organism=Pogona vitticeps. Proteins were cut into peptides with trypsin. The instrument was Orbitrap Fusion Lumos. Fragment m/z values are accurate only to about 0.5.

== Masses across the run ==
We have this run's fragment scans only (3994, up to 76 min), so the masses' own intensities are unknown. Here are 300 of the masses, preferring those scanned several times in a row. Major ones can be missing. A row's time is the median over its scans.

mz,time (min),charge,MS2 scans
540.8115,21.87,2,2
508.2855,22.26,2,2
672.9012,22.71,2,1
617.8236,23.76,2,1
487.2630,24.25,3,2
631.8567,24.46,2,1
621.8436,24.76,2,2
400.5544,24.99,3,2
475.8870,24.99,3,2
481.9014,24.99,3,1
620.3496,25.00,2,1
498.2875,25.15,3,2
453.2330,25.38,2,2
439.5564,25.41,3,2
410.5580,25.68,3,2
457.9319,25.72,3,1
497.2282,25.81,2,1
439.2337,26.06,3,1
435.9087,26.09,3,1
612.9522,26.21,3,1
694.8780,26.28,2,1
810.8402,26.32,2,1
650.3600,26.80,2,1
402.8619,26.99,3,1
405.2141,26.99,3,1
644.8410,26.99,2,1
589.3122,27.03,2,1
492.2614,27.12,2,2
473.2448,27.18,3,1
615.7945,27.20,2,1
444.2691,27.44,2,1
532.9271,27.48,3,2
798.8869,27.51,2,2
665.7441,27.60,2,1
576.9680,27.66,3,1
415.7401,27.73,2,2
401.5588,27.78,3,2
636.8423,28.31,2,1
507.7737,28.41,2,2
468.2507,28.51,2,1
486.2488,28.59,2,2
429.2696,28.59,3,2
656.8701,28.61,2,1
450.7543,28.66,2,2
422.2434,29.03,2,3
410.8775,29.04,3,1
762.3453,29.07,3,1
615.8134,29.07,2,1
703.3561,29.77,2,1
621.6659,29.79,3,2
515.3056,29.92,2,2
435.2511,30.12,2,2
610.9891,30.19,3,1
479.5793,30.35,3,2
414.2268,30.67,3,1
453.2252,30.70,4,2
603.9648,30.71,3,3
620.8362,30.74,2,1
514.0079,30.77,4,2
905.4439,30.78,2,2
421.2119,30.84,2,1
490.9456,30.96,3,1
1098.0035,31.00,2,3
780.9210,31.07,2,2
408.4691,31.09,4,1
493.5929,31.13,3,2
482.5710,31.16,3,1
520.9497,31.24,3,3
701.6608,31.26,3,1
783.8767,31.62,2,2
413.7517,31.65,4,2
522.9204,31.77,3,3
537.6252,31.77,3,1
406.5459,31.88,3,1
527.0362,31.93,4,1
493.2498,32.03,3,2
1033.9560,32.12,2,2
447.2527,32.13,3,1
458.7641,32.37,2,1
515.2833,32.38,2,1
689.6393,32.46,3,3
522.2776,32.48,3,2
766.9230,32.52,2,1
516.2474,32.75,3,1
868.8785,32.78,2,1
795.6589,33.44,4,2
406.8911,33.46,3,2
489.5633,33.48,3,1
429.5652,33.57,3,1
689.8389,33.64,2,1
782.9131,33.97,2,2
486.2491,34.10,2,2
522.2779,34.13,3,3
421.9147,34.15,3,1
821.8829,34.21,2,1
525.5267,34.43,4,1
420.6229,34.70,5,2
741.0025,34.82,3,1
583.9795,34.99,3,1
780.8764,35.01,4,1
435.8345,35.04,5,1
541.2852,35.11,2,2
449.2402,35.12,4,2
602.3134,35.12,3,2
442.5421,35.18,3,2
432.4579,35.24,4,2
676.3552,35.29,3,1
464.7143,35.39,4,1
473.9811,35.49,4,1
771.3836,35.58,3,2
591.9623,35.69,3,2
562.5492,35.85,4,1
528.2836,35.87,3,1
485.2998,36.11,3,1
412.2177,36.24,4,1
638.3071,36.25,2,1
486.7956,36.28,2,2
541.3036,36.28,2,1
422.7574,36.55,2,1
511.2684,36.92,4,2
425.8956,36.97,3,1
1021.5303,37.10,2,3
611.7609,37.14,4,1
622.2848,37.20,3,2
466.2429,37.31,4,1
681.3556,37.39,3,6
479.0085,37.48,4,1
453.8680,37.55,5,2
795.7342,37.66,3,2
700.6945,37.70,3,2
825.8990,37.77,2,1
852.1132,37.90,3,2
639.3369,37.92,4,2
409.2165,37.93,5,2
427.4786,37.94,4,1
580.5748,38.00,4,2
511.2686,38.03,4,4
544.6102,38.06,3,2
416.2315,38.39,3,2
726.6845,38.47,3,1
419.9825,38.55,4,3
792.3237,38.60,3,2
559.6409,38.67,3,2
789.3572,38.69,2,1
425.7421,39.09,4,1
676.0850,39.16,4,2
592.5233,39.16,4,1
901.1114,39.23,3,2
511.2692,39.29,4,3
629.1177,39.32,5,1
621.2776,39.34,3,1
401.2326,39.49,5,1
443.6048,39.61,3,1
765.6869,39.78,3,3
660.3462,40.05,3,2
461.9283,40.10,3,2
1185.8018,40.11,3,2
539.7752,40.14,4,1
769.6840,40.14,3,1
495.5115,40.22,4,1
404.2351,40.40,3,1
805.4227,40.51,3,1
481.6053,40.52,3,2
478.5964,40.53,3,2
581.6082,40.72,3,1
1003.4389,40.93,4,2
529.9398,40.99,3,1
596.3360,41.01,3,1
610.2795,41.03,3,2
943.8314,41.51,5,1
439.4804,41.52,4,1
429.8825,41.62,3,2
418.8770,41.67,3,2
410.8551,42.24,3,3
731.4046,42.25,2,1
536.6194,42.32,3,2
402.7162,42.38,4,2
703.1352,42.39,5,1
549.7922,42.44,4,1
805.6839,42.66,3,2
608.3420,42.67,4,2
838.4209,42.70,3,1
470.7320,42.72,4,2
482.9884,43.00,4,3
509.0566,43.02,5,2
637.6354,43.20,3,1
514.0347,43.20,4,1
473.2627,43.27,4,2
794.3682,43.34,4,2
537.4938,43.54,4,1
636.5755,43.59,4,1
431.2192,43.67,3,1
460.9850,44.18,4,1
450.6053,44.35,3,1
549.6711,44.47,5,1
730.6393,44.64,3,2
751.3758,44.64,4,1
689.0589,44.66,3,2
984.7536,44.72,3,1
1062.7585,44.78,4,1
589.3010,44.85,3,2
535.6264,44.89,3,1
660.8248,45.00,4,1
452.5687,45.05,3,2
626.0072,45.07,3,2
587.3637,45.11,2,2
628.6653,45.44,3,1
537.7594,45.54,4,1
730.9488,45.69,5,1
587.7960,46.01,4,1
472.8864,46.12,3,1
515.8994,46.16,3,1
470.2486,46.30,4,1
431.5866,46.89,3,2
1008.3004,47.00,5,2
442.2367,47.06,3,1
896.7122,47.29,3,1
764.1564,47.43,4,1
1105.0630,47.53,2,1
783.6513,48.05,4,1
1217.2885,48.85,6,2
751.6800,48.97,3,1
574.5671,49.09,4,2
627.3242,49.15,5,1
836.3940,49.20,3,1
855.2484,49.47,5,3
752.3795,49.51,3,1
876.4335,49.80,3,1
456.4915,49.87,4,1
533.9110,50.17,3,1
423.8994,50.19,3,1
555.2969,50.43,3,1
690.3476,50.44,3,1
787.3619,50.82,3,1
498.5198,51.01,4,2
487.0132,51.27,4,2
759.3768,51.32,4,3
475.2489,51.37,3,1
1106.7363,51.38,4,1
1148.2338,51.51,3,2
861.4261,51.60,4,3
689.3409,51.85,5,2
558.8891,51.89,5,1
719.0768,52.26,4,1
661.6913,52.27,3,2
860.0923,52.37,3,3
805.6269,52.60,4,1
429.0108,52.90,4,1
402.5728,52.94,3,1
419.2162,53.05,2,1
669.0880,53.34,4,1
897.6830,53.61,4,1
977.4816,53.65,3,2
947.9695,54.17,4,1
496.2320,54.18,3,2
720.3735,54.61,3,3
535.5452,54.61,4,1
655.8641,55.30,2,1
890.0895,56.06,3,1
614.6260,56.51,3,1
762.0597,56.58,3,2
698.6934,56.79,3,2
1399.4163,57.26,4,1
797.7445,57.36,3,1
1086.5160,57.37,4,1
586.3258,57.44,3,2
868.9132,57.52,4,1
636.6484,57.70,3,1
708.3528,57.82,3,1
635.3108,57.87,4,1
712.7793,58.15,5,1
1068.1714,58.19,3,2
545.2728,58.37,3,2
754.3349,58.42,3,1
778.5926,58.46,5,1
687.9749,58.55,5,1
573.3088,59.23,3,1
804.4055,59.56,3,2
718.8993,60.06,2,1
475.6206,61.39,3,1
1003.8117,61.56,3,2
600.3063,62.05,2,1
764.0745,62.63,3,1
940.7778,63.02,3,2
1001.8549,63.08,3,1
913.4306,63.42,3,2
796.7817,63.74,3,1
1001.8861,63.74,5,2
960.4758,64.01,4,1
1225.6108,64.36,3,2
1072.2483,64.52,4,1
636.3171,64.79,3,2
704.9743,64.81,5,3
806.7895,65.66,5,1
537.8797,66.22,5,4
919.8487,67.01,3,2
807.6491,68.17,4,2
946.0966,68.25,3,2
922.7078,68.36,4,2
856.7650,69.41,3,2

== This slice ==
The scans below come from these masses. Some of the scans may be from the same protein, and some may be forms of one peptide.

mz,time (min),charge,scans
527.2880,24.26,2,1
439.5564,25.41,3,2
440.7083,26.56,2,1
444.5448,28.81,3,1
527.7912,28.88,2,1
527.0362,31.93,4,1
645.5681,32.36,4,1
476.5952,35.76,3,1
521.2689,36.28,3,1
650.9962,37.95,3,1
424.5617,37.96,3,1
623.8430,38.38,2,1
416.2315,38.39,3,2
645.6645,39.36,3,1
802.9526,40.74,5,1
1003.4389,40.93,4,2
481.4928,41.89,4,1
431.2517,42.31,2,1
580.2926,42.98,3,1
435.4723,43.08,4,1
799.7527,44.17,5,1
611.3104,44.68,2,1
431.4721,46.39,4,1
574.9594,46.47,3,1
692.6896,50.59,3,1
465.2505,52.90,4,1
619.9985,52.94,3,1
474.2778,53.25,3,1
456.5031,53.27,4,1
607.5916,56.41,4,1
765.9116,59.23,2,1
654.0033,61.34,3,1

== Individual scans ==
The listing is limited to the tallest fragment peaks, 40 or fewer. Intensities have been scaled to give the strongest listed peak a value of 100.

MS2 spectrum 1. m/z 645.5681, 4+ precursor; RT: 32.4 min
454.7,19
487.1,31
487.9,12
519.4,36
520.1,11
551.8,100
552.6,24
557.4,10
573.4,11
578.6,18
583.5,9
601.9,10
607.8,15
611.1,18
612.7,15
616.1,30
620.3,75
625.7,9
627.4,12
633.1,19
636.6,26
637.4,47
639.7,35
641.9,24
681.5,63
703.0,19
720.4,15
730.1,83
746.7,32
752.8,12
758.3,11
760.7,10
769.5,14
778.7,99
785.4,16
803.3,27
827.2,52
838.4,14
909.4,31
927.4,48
Peak annotations:
583.5	y5
720.4	y6 +H
681.5	y12^2+
730.1	y13^2+ +P
778.7	y14^2+ +P
519.4	y14^3+
827.2	y15^2+ +P
551.8	y15^3+
557.4	b6
927.4	b10
909.4	b10-H2O
487.1	y13^3+ or y8^2+
769.5	b8 or y14-H2O^2+
Possible sequences:
1. SHSGTSPDSAPPPPPPPRPHPSHSR, probability 0.90
From: RalBP1-associated Eps domain-containing protein 1 isoform X6 (REPS1, A0A6J0VJ05)

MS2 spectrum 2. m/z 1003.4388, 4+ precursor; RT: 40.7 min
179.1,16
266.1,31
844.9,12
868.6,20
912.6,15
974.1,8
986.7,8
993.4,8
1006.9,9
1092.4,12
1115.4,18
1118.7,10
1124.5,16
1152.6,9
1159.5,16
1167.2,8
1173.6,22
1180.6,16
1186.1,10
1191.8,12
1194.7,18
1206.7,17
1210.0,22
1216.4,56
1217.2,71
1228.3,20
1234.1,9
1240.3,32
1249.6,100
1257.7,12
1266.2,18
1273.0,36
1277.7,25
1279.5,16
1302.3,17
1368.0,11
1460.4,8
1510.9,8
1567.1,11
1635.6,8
Peak annotations:
179.1	y1 +C[+57.0215]
266.1	y2 +S
993.4	y8
1092.4	y9 +V
1277.7	y11 +GQ
1510.9	y27^2+
1115.4	b22^2+
844.9	b25^3+ +SSE
1302.3	b26^2+ +A
868.6	b26^3+
1368.0	b27^2+ +M
1460.4	b29^2+ +GQ
974.1	b29^3+
1567.1	b31^2+ +VN
1635.6	b32^2+ +H
1124.5	b33^3+ +T
1216.4	b35^3+ +M[+15.9949]E
1249.6	b36^3+ +V
1257.7	b25-H2O^2+
1006.9	b20^2+ or b30^3+
Possible sequences:
1. TASLTSAGSVDGSRPRAC[+57.0215]THSESSEAMGQVNHTM[+15.9949]EVSC[+57.0215], probability 0.90
From: Protein NDRG4 isoform X1 (NDRG4, A0ABM5EU35)

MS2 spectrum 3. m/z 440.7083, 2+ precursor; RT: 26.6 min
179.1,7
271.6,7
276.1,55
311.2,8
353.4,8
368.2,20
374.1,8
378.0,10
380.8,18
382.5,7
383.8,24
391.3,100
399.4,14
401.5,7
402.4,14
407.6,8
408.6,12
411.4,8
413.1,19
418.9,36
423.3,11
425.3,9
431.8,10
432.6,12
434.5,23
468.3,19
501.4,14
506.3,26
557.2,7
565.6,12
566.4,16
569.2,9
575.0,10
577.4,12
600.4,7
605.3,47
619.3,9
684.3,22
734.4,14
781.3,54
Peak annotations:
276.1	y2 +PC[+57.0215]
413.1	y3 +H
569.2	y4 +R
684.3	y5 +D
781.3	y6 +P
391.3	y6^2+
468.3	b4
605.3	b5 +H
431.8	prec-H2O^2+
Possible sequences:
1. VPDRHPC[+57.0215], probability 0.99
From: T-complex protein 1 subunit beta (CCT2, A0A6J0T3Y7)

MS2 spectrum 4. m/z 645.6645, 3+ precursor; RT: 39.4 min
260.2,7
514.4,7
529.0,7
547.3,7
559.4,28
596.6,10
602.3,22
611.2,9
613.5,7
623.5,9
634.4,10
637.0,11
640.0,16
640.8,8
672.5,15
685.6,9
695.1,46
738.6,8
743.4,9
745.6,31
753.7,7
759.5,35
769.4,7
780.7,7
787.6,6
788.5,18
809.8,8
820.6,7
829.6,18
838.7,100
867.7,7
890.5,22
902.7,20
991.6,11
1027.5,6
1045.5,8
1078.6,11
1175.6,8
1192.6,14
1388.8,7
Peak annotations:
559.4	y5
672.5	y6 +I
759.5	y7 +S
890.5	y8 +M
991.6	y9 +T
1078.6	y10 +S
1192.6	y11 +N
1388.8	y13 +PV
695.1	y13^2+
745.6	y14^2+ +T
809.8	y15^2+ +E
838.7	y16^2+ +G
902.7	y17^2+ +K
602.3	y17^3+
260.2	b2 +MK
547.3	b5 +GET
743.4	b7 +PV
1045.5	b10 +NST
1175.6	y11-NH3
829.6	y16-H2O^2+
1027.5	b10-H2O
514.4	b10-H2O^2+
623.5	b12-H2O^2+
640.0	prec-H2O^3+
Possible sequences:
1. MKGETPVNSTMSIGQARK, probability 0.99
From: Guanine nucleotide-binding protein subunit gamma (GNG3, A0A6J0TZN0)

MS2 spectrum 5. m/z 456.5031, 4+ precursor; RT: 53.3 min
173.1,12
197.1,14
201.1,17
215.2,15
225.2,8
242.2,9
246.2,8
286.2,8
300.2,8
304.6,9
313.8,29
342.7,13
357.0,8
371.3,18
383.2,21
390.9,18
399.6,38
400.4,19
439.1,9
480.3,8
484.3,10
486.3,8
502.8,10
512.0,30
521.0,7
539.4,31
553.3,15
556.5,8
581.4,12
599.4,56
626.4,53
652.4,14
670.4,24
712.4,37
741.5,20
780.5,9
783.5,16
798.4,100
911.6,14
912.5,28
Peak annotations:
246.2	y2 +VK
539.4	y5 +GVH
626.4	y6 +S
313.8	y6^2+
741.5	y7 +D
798.4	y8 +G
399.6	y8^2+
911.6	y9 +L
521.0	y10^2+ +E
556.5	y11^2+ +A
670.4	y13^2+ +DL
242.2	b2 +LK
371.3	b3 +E
484.3	b4 +I
300.2	b5^2+ +D
712.4	b6 +L
357.0	b6^2+
783.5	b7 +A
912.5	b8 +E
390.9	y8-H2O^2+
512.0	y10-H2O^2+
225.2	b2-NH3
581.4	b5-H2O
599.4	b5 or b11^2+
780.5	b15-H2O^2+ or y8-H2O
Possible sequences:
1. LKEIDLAELGDSGVHVK, probability 0.99
From: Enoyl-[acyl-carrier-protein] reductase, mitochondrial (MECR, A0ABM5ES10)

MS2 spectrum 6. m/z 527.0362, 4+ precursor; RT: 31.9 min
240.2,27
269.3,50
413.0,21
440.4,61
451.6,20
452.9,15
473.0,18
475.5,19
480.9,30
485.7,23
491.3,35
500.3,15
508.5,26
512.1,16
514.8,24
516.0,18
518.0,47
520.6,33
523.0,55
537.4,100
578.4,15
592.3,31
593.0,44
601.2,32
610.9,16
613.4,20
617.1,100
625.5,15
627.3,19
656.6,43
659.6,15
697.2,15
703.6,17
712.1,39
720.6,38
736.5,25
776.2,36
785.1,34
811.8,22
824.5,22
Peak annotations:
440.4	y4
537.4	y5 +P
269.3	y5^2+
736.5	y7 +AQ
617.1	y17^3+
659.6	y18^3+ +K
601.2	b10^2+
785.1	b14^2+
240.2	b2-H2O
523.0	prec-H2O^4+
Possible sequences:
1. EKPQVQEKPHPAAQPPAPR, probability 0.99
From: Zyxin (ZYX, A0A6J0VI19)

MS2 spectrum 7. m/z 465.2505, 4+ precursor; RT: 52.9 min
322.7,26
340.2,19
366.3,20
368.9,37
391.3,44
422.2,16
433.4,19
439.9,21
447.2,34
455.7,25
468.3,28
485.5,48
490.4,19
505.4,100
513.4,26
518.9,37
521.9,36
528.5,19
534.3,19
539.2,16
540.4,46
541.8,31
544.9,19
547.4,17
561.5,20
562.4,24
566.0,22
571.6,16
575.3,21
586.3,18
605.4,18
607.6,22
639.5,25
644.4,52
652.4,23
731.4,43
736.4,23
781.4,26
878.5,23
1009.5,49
Peak annotations:
340.2	y3 +HPS
540.4	y5 +VT
639.5	y6 +V
736.4	y7 +P
368.9	y7^2+
468.3	b4
652.4	b6 +AI
781.4	b7 +E
391.3	b7^2+
1009.5	b9 +ID
505.4	b9^2+
Possible sequences:
1. SRHSAIEIDIPVVTHPS, probability 0.99
From: Claudin-12 (CLDN12, A0A6J0T404)

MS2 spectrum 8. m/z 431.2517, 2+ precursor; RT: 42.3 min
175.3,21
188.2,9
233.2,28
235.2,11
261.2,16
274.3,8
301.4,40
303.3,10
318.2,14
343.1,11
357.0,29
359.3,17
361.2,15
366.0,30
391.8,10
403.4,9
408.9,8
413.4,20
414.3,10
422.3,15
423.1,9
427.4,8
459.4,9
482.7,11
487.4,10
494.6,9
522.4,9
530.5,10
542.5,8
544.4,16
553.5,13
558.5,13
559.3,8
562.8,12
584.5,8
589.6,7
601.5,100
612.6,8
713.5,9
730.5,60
Peak annotations:
175.3	y1 +R
303.3	y2 +K
544.4	y4 +LK
601.5	y5 +G
301.4	y5^2+
730.5	y6 +E
366.0	y6^2+
261.2	b2 +ME
318.2	b3 +G
559.3	b5 +LK
584.5	y5-NH3
713.5	y6-NH3
233.2	a2
422.3	prec-H2O^2+
Possible sequences:
1. MEGLKKR, probability 0.95
From: SH3-containing GRB2-like protein 3-interacting protein 1 (SGIP1, A0ABM5G895)

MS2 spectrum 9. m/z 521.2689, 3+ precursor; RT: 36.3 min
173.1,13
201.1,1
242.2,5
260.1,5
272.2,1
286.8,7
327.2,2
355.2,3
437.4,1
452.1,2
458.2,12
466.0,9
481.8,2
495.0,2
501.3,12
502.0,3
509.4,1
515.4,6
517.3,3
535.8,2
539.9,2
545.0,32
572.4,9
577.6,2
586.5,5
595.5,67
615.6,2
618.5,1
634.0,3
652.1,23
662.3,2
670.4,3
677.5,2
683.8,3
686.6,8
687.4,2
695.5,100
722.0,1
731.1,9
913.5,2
Peak annotations:
572.4	y5
286.8	y5^2+
466.0	y9^2+
501.3	y10^2+ +A
545.0	y11^2+ +S
595.5	y12^2+ +T
652.1	y13^2+ +L
695.5	y14^2+ +S
731.1	y15^2+ +A
173.1	b2 +TA
260.1	b3 +S
670.4	y6-NH3
586.5	y12-H2O^2+
686.6	y14-H2O^2+
458.2	y14-H2O^3+
242.2	b3-H2O
355.2	b4-H2O
Possible sequences:
1. TASLTSAGSVDGSRPR, probability 0.99
From: Protein NDRG4 isoform X1 (NDRG4, A0ABM5EU35)

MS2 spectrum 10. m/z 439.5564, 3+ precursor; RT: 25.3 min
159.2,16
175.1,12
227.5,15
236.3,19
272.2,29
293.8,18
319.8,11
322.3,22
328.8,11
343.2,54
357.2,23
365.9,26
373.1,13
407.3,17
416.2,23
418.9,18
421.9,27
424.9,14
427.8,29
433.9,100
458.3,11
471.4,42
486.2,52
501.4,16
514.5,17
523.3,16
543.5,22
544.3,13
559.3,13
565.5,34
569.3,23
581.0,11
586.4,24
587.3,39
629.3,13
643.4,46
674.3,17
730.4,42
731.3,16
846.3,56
Peak annotations:
175.1	y1 +R
272.2	y2 +P
343.2	y3 +A
471.4	y4 +K
236.3	y4^2+
586.4	y5 +D
293.8	y5^2+
643.4	y6 +G
322.3	y6^2+
730.4	y7 +S
365.9	y7^2+
416.2	y8^2+ +T
581.0	y11^2+ +AEE
357.2	b3 +RAE
486.2	b4 +E
587.3	b5 +T
674.3	b6 +S
846.3	b8 +GD
523.3	b10^2+ +KA
328.8	b6-H2O^2+
514.5	b10-H2O^2+
458.3	a4
559.3	a5
569.3	b5-H2O or y5-NH3
433.9	prec-H2O^3+
Possible sequences:
1. RAEETSGDKAPR, probability 0.99
From: Protein PRRC2A (PRRC2A, A0ABM5FIB8)

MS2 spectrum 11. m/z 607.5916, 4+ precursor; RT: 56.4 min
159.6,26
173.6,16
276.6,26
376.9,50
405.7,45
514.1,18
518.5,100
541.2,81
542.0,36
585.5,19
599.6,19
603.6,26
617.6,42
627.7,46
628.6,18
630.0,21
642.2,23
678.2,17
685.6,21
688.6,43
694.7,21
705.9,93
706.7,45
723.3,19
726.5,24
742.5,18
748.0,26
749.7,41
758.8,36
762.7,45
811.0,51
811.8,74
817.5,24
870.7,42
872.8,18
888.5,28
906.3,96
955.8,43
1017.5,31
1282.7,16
Peak annotations: -
Possible sequences: unassigned

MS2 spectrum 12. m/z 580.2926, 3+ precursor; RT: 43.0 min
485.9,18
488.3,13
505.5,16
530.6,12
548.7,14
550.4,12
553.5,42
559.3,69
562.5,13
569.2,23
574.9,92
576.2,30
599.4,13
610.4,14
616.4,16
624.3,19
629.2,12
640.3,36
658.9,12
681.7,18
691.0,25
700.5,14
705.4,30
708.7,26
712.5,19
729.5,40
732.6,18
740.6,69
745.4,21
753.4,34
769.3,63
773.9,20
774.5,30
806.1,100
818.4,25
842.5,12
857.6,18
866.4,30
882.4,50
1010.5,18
Peak annotations:
569.2	y4
640.3	y5 +A
769.3	y6 +E
882.4	y7 +I
1010.5	y8 +K
562.5	y9^2+ +L
691.0	y11^2+ +EQ
740.6	y12^2+ +V
806.1	y13^2+ +M
488.3	b4
616.4	b5 +Q
729.5	b6 +L
857.6	b7 +K
485.9	b8^2+ +I
550.4	b9^2+ +E
773.9	b13-H2O^2+
Possible sequences:
1. KMVEQLKIEASM[+15.9949]C[+57.0215]R, probability 0.99
From: Guanine nucleotide-binding protein subunit gamma (GNG3, A0A6J0TZN0)

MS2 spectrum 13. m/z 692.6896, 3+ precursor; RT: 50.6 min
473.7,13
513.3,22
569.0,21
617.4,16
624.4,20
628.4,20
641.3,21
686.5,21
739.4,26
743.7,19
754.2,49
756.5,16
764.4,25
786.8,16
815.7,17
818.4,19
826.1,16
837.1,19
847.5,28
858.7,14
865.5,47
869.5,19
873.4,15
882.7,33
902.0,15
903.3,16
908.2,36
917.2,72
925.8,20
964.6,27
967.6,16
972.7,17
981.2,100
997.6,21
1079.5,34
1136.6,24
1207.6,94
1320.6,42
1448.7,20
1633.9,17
Peak annotations:
628.4	y6
756.5	y7 +Q
869.5	y8 +I
997.6	y10 +GA
617.4	b5
764.4	b6 +F
865.5	b7 +T
964.6	b8 +V
1079.5	b9 +D
1136.6	b10 +G
569.0	b10^2+
1207.6	b11 +A
1320.6	b12 +I
1448.7	b13 +Q
1633.9	b15 +GQ
917.2	b17^2+ +KA
981.2	b18^2+ +Q
739.4	y7-NH3
902.0	y17-H2O^2+
847.5	b7-H2O
908.2	b17-H2O^2+
Possible sequences:
1. RVMTEFTVDGAIQGQKAQP, probability 0.99
From: NHS-like protein 2 isoform X1 (NHSL2, A0ABM5EW29)

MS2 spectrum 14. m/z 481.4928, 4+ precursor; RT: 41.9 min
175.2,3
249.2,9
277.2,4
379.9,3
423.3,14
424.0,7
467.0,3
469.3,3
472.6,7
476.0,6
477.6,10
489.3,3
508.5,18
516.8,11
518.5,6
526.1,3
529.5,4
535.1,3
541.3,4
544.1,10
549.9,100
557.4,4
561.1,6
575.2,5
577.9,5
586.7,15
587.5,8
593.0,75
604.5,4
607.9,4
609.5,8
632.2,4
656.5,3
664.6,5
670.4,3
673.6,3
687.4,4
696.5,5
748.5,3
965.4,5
Peak annotations:
175.2	y1 +R
687.4	y5
379.9	y6^2+ +A
423.3	y7^2+ +S
508.5	y9^2+ +GL
696.5	y12^2+ +ESC[+57.0215]
516.8	y13^3+ +R
549.9	y14^3+ +V
593.0	y15^3+ +E
277.2	b2 +FE
748.5	b6
965.4	b8 +C[+57.0215]G
541.3	y4-NH3
670.4	y5-NH3
586.7	y15-H2O^3+
249.2	a2
544.1	y14-H2O^3+ or y14-NH3^3+
Possible sequences:
1. FEVRESC[+57.0215]GLSAEQVRR, probability 0.99
From: Calcium-transporting ATPase (ATP2A3, A0ABM5EN27)

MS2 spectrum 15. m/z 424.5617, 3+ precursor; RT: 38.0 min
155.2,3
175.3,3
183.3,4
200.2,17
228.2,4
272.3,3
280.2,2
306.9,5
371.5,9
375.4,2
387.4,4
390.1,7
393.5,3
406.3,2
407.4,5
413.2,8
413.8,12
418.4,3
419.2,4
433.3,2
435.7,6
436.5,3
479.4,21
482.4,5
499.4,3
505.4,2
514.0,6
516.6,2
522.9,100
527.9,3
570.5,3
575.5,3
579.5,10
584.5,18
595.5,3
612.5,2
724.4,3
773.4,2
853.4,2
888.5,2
Peak annotations:
175.3	y1 +R
272.3	y2 +P
499.4	y4 +AR
612.5	y5 +I
306.9	y5^2+
371.5	y6^2+ +E
435.7	y7^2+ +E
479.4	y8^2+ +S
522.9	y9^2+ +S
579.5	y10^2+ +L
228.2	b2 +NL
773.4	b7
387.4	b7^2+
482.4	y4-NH3
724.4	y6-NH3
413.8	b8-H2O^2+
200.2	a2
Possible sequences:
1. NLSSEEIARPR, probability 0.99
From: SH3-containing GRB2-like protein 3-interacting protein 1 (SGIP1, A0ABM5G895)

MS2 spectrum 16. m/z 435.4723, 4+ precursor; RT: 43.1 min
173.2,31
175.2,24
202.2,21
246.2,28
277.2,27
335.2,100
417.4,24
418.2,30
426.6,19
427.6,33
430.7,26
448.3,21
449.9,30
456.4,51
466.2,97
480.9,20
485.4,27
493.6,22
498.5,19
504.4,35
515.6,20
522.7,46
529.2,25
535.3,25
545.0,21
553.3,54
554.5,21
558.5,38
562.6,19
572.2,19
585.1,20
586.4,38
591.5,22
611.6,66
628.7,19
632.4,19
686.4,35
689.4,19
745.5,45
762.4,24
Peak annotations:
175.2	y1 +R
335.2	y2 +C[+57.0215]
466.2	y3 +M
553.3	y4 +S
277.2	y4^2+
504.4	b4
632.4	b5 +Q
745.5	b6 +L
558.5	b9^2+ +KIE
522.7	b13^3+
448.3	y3-H2O
585.1	b10-H2O^2+
Possible sequences:
1. KM[+15.9949]VEQLKIEASMC[+57.0215]R, probability 0.99
From: Guanine nucleotide-binding protein subunit gamma (GNG3, A0A6J0TZN0)

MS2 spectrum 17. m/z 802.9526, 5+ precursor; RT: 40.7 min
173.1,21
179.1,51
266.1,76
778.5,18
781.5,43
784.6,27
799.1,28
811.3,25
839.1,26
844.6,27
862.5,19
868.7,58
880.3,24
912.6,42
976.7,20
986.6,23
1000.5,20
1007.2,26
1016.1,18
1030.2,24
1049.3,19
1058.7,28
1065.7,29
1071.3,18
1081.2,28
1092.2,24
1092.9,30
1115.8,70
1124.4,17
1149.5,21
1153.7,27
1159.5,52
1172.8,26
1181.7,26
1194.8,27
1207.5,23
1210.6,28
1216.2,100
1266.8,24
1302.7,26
Same neutral mass as scan 2, in a different charge state and at about the same time. Recurring here: that scan's b26^3+, b33^3+, b35^3+, y1 and y2.
Peak annotations:
179.1	y1 +C[+57.0215]
266.1	y2 +S
173.1	b2 +TA
1266.8	b25^2+
868.7	b26^3+ +A
1124.4	b33^3+
1216.2	b35^3+ +M[+15.9949]E
1007.2	b20^2+ or b30^3+
Possible sequences:
1. TASLTSAGSVDGSRPRAC[+57.0215]THSESSEAMGQVNHTM[+15.9949]EVSC[+57.0215], probability 0.55
2. TASLTSAGSVDGSRPRAC[+57.0215]THSESSEAM[+15.9949]GQVNHTMEVSC[+57.0215], probability 0.35
Localization is not certain.
From: Protein NDRG4 isoform X1 (NDRG4, A0ABM5EU35)

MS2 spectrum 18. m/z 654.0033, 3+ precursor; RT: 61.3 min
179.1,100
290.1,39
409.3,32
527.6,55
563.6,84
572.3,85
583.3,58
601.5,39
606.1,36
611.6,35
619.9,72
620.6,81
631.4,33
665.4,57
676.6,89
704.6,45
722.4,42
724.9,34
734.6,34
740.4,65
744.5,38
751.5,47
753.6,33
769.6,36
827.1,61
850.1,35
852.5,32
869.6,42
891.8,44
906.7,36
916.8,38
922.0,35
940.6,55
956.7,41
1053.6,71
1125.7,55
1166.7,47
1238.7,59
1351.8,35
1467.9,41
Peak annotations:
179.1	y1 +C[+57.0215]
722.4	y6
1053.6	y9 +FAL
1166.7	y10 +L
1125.7	b11
563.6	b11^2+
1238.7	b12 +L
619.9	b12^2+
1351.8	b13 +L
676.6	b13^2+
769.6	b15^2+ +GE
827.1	b16^2+ +D
891.8	b17^2+ +E
Possible sequences:
1. GKPLAGRNLFALLGEDEC[+57.0215], probability 0.99
From: Guanine nucleotide-binding protein-like 1 (GNL1, A0A6J0V8X6)

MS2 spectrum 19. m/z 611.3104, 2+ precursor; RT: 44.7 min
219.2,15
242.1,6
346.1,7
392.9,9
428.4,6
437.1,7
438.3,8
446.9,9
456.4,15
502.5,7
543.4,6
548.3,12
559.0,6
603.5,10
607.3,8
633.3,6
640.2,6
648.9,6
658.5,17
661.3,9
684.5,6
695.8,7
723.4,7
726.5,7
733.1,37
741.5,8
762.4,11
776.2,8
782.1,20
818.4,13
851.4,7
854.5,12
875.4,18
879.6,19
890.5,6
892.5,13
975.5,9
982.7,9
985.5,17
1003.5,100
Peak annotations:
219.2	y2 +LS
879.6	y8
242.1	b2 +KI
456.4	b4 +TI
543.4	b5 +S
658.5	b6 +D
818.4	b7 +C[+57.0215]
875.4	b8 +G
1003.5	b9 +Q
661.3	y6-H2O
438.3	b4-H2O
985.5	b9-H2O
428.4	a4
975.5	a9
Possible sequences:
1. KITISDC[+57.0215]GQLS, probability 0.99
From: Peptidyl-prolyl cis-trans isomerase (PPIA, A0A6J0UGD9)

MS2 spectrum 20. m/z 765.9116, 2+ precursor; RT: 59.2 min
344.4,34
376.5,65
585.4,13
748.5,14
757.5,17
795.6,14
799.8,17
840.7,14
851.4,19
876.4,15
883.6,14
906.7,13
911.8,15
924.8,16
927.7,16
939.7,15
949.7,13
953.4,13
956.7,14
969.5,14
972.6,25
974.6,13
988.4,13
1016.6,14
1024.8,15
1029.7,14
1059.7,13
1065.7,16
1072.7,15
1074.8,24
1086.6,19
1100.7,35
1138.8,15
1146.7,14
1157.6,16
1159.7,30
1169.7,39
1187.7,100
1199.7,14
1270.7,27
Peak annotations:
344.4	y3 +PLD
1086.6	y10
1199.7	y11 +L
1270.7	y12 +A
972.6	b8
1029.7	b9 +G
1100.7	b10 +A
1187.7	b11 +S
1169.7	b11-H2O
1159.7	a11
Possible sequences:
1. FLALLREEGASPLD, probability 0.99
From: Vesicle-fusing ATPase (NSF, A0A6J0U1B5)

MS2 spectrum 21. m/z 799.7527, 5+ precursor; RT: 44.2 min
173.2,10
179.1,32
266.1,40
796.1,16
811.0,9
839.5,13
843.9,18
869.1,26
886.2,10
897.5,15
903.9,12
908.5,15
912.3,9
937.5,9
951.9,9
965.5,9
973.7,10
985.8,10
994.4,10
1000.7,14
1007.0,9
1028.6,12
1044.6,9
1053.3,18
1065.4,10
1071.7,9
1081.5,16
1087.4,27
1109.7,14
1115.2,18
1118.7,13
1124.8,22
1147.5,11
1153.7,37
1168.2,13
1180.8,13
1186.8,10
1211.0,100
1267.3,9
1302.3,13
Compared with scan 2, the neutral mass is about 16.00 Da lighter. Shared peaks include scan 2's b22^2+, b26^2+, y1 and y2. Shifted by that mass, divided by the ion's charge: scan 2's b35^3+ to 1211.0.
Peak annotations:
179.1	y1 +C[+57.0215]
266.1	y2 +S
173.2	b2 +TA
1115.2	b22^2+
1302.3	b26^2+
912.3	b27^3+ +M
1168.2	b34^3+
1211.0	b35^3+ +E
1007.0	b20^2+ or b30^3+
Possible sequences:
1. TASLTSAGSVDGSRPRAC[+57.0215]THSESSEAMGQVNHTMEVSC[+57.0215], probability 0.90
From: Protein NDRG4 isoform X1 (NDRG4, A0ABM5EU35)

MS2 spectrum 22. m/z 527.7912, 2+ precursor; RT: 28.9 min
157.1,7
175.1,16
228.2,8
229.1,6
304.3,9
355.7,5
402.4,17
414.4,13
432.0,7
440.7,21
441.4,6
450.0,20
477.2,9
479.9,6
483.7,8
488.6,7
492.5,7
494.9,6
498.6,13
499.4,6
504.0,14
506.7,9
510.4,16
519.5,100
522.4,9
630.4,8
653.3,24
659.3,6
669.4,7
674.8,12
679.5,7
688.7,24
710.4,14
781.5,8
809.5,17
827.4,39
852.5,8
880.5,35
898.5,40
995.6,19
Peak annotations:
175.1	y1 +R
402.4	y4 +GVA
659.3	y7 +AGE
827.4	y9 +PA
414.4	y9^2+
898.5	y10 +A
450.0	y10^2+
653.3	b7
710.4	b8 +G
809.5	b9 +V
880.5	b10 +A
157.1	y1-H2O
781.5	a9
852.5	a10
440.7	b10^2+ or y10-H2O^2+
Possible sequences:
1. RAPAAGEGVAR, probability 0.99
From: mitogen-activated protein kinase kinase kinase (MAP3K5, A0A6J0SJ01)

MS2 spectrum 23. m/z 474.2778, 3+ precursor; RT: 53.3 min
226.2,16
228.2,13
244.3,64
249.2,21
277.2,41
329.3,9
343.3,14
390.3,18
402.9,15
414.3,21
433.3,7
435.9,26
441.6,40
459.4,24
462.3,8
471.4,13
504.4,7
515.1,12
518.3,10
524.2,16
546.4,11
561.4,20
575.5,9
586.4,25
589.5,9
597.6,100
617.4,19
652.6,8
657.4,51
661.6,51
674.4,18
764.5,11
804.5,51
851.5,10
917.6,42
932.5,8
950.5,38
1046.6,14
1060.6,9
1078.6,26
Peak annotations:
244.3	y2 +PK
343.3	y3 +V
471.4	y4 +K
586.4	y5 +D
657.4	y6 +A
329.3	y6^2+
804.5	y7 +F
402.9	y7^2+
917.6	y8 +L
459.4	y8^2+
1046.6	y9 +E
524.2	y9^2+
597.6	y10^2+ +F
661.6	y11^2+ +K
441.6	y11^3+
228.2	b2 +VK
504.4	b4 +FE
617.4	b5 +L
764.5	b6 +F
950.5	b8 +AD
1078.6	b9 +K
589.5	b10^2+ +V
226.2	y2-H2O
652.6	y11-H2O^2+
932.5	b8-H2O
1060.6	b9-H2O
Possible sequences:
1. VKFELFADKVPK, probability 0.99
From: Peptidyl-prolyl cis-trans isomerase (PPIA, A0A6J0UGD9)

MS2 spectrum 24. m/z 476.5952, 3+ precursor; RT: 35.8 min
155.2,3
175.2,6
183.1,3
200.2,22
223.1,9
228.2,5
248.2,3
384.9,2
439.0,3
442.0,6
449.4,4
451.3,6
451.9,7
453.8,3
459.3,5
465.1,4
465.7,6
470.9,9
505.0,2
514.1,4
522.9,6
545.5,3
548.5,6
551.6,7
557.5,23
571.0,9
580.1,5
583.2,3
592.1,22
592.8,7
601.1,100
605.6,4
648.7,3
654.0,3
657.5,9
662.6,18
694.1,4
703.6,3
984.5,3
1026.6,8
Relative to scan 15, this peptide measures about 156.10 Da heavier. The peaks in common include that scan's b2 and y1. Shifted by that mass, divided by the ion's charge: that scan's y5^2+ to 384.9 (y6^2+ here), y6^2+ to 449.4 (y7^2+ here), y7^2+ to 514.1 (y8^2+ here), y8^2+ to 557.5 (y9^2+ here), y9^2+ to 601.1 (y10^2+ here).
Peak annotations:
175.2	y1 +R
384.9	y6^2+
449.4	y7^2+ +E
1026.6	y8 +E
514.1	y8^2+
557.5	y9^2+ +S
601.1	y10^2+ +S
657.5	y11^2+ +L
228.2	b2 +NL
592.1	y10-H2O^2+
200.2	a2
470.9	prec-H2O^3+
Possible sequences:
1. NLSSEEIARPRR, probability 0.98
From: SH3-containing GRB2-like protein 3-interacting protein 1 (SGIP1, A0ABM5G895)

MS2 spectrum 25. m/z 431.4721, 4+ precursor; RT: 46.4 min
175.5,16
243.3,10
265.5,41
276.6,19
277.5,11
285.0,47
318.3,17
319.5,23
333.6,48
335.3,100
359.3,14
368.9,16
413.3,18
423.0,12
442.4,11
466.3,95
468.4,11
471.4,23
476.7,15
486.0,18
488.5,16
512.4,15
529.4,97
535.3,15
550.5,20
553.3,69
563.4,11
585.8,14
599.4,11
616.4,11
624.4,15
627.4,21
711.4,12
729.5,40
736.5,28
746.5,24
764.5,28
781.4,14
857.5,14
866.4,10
Against scan 12, the neutral mass is about 16.00 Da lighter. Shared peaks include that scan's b4, b5, b6, b7, b8^2+ and b9^2+. Shifted by that mass: that scan's y4 to 553.3, y5 to 624.4, y7 to 866.4.
Peak annotations:
335.3	y2 +C[+57.0215]R
466.3	y3 +M
553.3	y4 +S
624.4	y5 +A
866.4	y7 +IE
359.3	b3 +KMV
488.5	b4 +E
616.4	b5 +Q
729.5	b6 +L
857.5	b7 +K
486.0	b8^2+ +I
550.5	b9^2+ +E
585.8	b10^2+ +A
535.3	y4-H2O
599.4	b5-NH3
711.4	b6-H2O
Possible sequences:
1. KMVEQLKIEASMC[+57.0215]R, probability 0.99
From: Guanine nucleotide-binding protein subunit gamma (GNG3, A0A6J0TZN0)

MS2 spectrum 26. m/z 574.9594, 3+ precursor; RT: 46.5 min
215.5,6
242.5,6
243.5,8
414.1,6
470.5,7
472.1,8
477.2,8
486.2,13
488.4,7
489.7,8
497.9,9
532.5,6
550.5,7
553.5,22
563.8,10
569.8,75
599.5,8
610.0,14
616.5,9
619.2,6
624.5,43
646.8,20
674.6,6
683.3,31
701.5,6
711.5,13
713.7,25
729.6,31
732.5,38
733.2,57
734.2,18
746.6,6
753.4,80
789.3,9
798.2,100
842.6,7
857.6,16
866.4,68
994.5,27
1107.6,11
The same neutral mass as scan 25, at another charge and at about the same time. Shared peaks include that scan's b5, b6, b7, b8^2+, b9^2+, y4, y5 and y7.
Peak annotations:
553.5	y4
624.5	y5 +A
753.4	y6 +E
866.4	y7 +I
994.5	y8 +K
497.9	y8^2+
1107.6	y9 +L
683.3	y11^2+ +EQ
732.5	y12^2+ +V
798.2	y13^2+ +M
532.5	y13^3+
488.4	b4
616.5	b5 +Q
729.6	b6 +L
857.6	b7 +K
486.2	b8^2+ +I
550.5	b9^2+ +E
789.3	y13-H2O^2+
470.5	b4-H2O
599.5	b5-NH3
711.5	b6-H2O
477.2	b8-H2O^2+
701.5	a6
Possible sequences:
1. KMVEQLKIEASMC[+57.0215]R, probability 0.99
From: Guanine nucleotide-binding protein subunit gamma (GNG3, A0A6J0TZN0)

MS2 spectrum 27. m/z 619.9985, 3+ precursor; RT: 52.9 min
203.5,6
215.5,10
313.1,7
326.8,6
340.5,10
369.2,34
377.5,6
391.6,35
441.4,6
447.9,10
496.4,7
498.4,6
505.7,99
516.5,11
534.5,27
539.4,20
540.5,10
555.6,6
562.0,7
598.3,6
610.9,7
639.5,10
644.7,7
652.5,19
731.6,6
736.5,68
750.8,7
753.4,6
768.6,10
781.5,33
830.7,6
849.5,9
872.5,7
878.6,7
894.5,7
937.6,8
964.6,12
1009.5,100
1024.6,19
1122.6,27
Same neutral mass as scan 7, in a different charge state and at about the same time. The peaks in common include that scan's b6, b7, b7^2+, b9, b9^2+, y3, y6 and y7.
Peak annotations:
340.5	y3 +HPS
441.4	y4 +T
639.5	y6 +VV
736.5	y7 +P
849.5	y8 +I
964.6	y9 +D
652.5	b6
326.8	b6^2+
781.5	b7 +E
391.6	b7^2+
894.5	b8 +I
447.9	b8^2+
1009.5	b9 +D
505.7	b9^2+
1122.6	b10 +I
562.0	b10^2+
496.4	b9-H2O^2+
753.4	a7
369.2	y7^2+ or b10-H2O^3+
539.4	b5 or y10^2+
Possible sequences:
1. SRHSAIEIDIPVVTHPS, probability 0.99
From: Claudin-12 (CLDN12, A0A6J0T404)

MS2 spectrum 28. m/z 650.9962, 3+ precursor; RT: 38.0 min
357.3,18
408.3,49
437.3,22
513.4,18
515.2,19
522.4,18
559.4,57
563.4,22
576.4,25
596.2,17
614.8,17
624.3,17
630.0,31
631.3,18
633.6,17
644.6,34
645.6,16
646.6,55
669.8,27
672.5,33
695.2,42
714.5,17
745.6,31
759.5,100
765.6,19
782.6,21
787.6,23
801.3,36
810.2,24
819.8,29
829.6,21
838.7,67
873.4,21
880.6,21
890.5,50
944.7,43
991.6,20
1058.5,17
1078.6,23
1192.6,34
Against scan 4, this peptide measures about 16.00 Da heavier. Recurring here: scan 4's y6, y8, y9, y10, y13^2+, y14^2+, y15^2+ and y16^2+. Shifted by that mass: that scan's b5 to 563.4.
Peak annotations:
559.4	y5
672.5	y6 +I
890.5	y8 +MS
991.6	y9 +T
1078.6	y10 +S
646.6	y12^2+ +VN
695.2	y13^2+ +P
745.6	y14^2+ +T
810.2	y15^2+ +E
838.7	y16^2+ +G
563.4	b5
873.4	b8 +PVN
437.3	b8^2+
357.3	y3-NH3
829.6	y16-H2O^2+
522.4	b10-H2O^2+
631.3	b12-H2O^2+
759.5	b7 or y7
1192.6	b11 or y11
Possible sequences:
1. M[+15.9949]KGETPVNSTMSIGQARK, probability 0.99
From: Guanine nucleotide-binding protein subunit gamma (GNG3, A0A6J0TZN0)

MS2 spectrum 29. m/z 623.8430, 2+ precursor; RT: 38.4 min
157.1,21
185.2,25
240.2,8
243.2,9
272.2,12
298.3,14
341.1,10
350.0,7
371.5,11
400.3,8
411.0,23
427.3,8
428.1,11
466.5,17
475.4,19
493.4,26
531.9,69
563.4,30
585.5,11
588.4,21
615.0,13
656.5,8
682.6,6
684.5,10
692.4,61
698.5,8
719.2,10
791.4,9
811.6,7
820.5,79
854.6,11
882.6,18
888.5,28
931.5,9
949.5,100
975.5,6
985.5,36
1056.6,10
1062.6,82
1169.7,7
Peak annotations:
272.2	y2 +PR
400.3	y3 +Q
563.4	y4 +Y
692.4	y5 +E
820.5	y6 +K
411.0	y6^2+
949.5	y7 +E
475.4	y7^2+
1062.6	y8 +I
531.9	y8^2+
588.4	y9^2+ +I
185.2	b2 +AI
298.3	b3 +I
427.3	b4 +E
684.5	b6 +KE
975.5	b8 +YQ
931.5	y7-H2O
466.5	y7-H2O^2+
157.1	y1-H2O or a2
615.0	prec-H2O^2+
Possible sequences:
1. AIIEKEYQPR, probability 0.99
From: Alpha-adducin (ADD1, A0A6J0V1Q7)

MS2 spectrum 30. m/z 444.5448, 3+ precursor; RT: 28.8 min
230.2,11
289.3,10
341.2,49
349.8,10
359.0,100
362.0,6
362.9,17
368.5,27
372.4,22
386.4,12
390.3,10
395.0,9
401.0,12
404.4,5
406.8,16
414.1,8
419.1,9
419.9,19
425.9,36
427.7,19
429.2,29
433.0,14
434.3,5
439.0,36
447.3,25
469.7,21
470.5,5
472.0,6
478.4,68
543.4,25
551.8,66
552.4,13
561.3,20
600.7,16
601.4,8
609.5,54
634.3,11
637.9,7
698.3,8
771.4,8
Peak annotations:
289.3	y3 +GGR
390.3	y4 +T
447.3	y5 +G
561.3	y6 +N
698.3	y7 +H
349.8	y7^2+
427.7	y8^2+ +R
478.4	y9^2+ +T
551.8	y10^2+ +F
368.5	y10^3+
609.5	y11^2+ +D
406.8	y11^3+
637.9	y12^2+ +G
425.9	y12^3+
230.2	b3 +GGD
634.3	b6 +FTR
771.4	b7 +H
386.4	b7^2+
472.0	b9^2+ +NG
439.0	prec-H2O^3+
Possible sequences:
1. GGDFTRHNGTGGR, probability 0.99
From: Peptidyl-prolyl cis-trans isomerase (PPIA, A0A6J0UGD9)

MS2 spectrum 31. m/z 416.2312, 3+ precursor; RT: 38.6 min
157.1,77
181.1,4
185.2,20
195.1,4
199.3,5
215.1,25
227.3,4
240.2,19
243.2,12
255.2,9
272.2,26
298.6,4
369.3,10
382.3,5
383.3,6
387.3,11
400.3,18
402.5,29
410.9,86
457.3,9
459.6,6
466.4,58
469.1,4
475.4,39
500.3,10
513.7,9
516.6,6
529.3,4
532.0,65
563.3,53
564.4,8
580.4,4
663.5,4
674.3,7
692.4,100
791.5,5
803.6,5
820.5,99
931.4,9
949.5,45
Same neutral mass as scan 29, at another charge and at about the same time. The peaks in common include scan 29's y3, y4, y5, y6, y6^2+, y7, y7^2+ and y8^2+.
Peak annotations:
272.2	y2 +PR
400.3	y3 +Q
563.3	y4 +Y
692.4	y5 +E
820.5	y6 +K
410.9	y6^2+
949.5	y7 +E
475.4	y7^2+
532.0	y8^2+ +I
185.2	b2 +AI
255.2	y2-NH3
382.3	y3-H2O
383.3	y3-NH3
674.3	y5-H2O
931.4	y7-H2O
466.4	y7-H2O^2+
157.1	y1-H2O or a2
564.4	y4 isotope
Possible sequences:
1. AIIEKEYQPR, probability 0.99
From: Alpha-adducin (ADD1, A0A6J0V1Q7)

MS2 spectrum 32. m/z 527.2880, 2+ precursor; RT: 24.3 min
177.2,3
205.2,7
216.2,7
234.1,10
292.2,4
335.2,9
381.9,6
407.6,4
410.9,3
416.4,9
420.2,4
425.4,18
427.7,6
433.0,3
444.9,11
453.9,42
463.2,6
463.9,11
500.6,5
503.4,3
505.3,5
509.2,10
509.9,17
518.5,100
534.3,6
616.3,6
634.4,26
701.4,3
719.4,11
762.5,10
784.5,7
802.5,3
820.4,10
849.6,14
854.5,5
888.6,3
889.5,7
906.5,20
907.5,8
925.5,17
Peak annotations:
234.1	y2 +SK
335.2	y3 +T
463.2	y4 +K
634.4	y6 +NG
762.5	y7 +K
381.9	y7^2+
849.6	y8 +S
425.4	y8^2+
906.5	y9 +G
453.9	y9^2+
205.2	b2 +FG
292.2	b3 +S
420.2	b4 +K
534.3	b5 +N
719.4	b7 +GK
820.4	b8 +T
907.5	b9 +S
216.2	y2-H2O
616.3	y6-H2O
416.4	y8-H2O^2+
888.6	y9-H2O
444.9	y9-H2O^2+
701.4	b7-H2O
802.5	b8-H2O
177.2	a2
518.5	prec-H2O^2+
Possible sequences:
1. FGSKNGKTSK, probability 0.99
From: Peptidyl-prolyl cis-trans isomerase (PPIA, A0A6J0UGD9)

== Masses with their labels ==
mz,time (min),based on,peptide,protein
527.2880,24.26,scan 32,FGSKNGKTSK,PPIA
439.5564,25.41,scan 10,RAEETSGDKAPR,PRRC2A
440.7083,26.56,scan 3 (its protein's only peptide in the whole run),VPDRHPC[+57.0215],CCT2 (rests on one peptide)
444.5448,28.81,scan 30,GGDFTRHNGTGGR,PPIA
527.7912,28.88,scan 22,RAPAAGEGVAR,MAP3K5
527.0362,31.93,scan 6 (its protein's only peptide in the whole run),EKPQVQEKPHPAAQPPAPR,ZYX (rests on one peptide)
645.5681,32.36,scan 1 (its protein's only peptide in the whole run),SHSGTSPDSAPPPPPPPRPHPSHSR,REPS1 (rests on one peptide)
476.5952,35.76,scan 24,NLSSEEIARPRR,SGIP1
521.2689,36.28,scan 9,TASLTSAGSVDGSRPR,NDRG4
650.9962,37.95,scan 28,M[+15.9949]KGETPVNSTMSIGQARK,GNG3
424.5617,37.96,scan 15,NLSSEEIARPR,SGIP1
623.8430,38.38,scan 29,AIIEKEYQPR,ADD1
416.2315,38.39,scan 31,AIIEKEYQPR,ADD1
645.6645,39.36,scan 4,MKGETPVNSTMSIGQARK,GNG3
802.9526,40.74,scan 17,TASLTSAGSVDGSRPRAC[+57.0215]THSESSEAMGQVNHTM[+15.9949]EVSC[+57.0215] (site uncertain),NDRG4
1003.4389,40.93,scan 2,TASLTSAGSVDGSRPRAC[+57.0215]THSESSEAMGQVNHTM[+15.9949]EVSC[+57.0215],NDRG4
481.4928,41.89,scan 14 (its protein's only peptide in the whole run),FEVRESC[+57.0215]GLSAEQVRR,ATP2A3 (rests on one peptide)
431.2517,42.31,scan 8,MEGLKKR,SGIP1
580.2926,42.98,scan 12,KMVEQLKIEASM[+15.9949]C[+57.0215]R,GNG3
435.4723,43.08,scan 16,KM[+15.9949]VEQLKIEASMC[+57.0215]R,GNG3
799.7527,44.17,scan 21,TASLTSAGSVDGSRPRAC[+57.0215]THSESSEAMGQVNHTMEVSC[+57.0215],NDRG4
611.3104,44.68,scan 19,KITISDC[+57.0215]GQLS,PPIA
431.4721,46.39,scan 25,KMVEQLKIEASMC[+57.0215]R,GNG3
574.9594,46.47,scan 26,KMVEQLKIEASMC[+57.0215]R,GNG3
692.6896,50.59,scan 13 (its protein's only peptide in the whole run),RVMTEFTVDGAIQGQKAQP,NHSL2 (rests on one peptide)
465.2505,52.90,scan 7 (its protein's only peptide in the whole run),SRHSAIEIDIPVVTHPS,CLDN12 (rests on one peptide)
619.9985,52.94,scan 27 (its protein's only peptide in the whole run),SRHSAIEIDIPVVTHPS,CLDN12 (rests on one peptide)
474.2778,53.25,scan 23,VKFELFADKVPK,PPIA
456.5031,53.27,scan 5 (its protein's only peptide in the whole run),LKEIDLAELGDSGVHVK,MECR (rests on one peptide)
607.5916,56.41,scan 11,no label,-
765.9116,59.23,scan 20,FLALLREEGASPLD,NSF
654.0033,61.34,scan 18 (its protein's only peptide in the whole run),GKPLAGRNLFALLGEDEC[+57.0215],GNL1 (rests on one peptide)

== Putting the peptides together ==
- Scans 2, 9, 17 and 21: 2 peptides of Protein NDRG4 isoform X1 (NDRG4, A0ABM5EU35). These scans cover residues 366-403 of its 403 residues.
- Scans 4, 12, 16, 25, 26 and 28: 2 peptides of Guanine nucleotide-binding protein subunit gamma (GNG3, A0A6J0TZN0). These scans cover residues 1-31 of its 75 residues.
- Scans 8, 15 and 24: 3 peptides of SH3-containing GRB2-like protein 3-interacting protein 1 (SGIP1, A0ABM5G895). These scans cover residues 2-8 and 160-171 of its 803 residues.
- Scans 19, 23, 30 and 32: 4 peptides of Peptidyl-prolyl cis-trans isomerase (PPIA, A0A6J0UGD9). These scans cover residues 20-31, 64-76 and 145-165 of its 165 residues.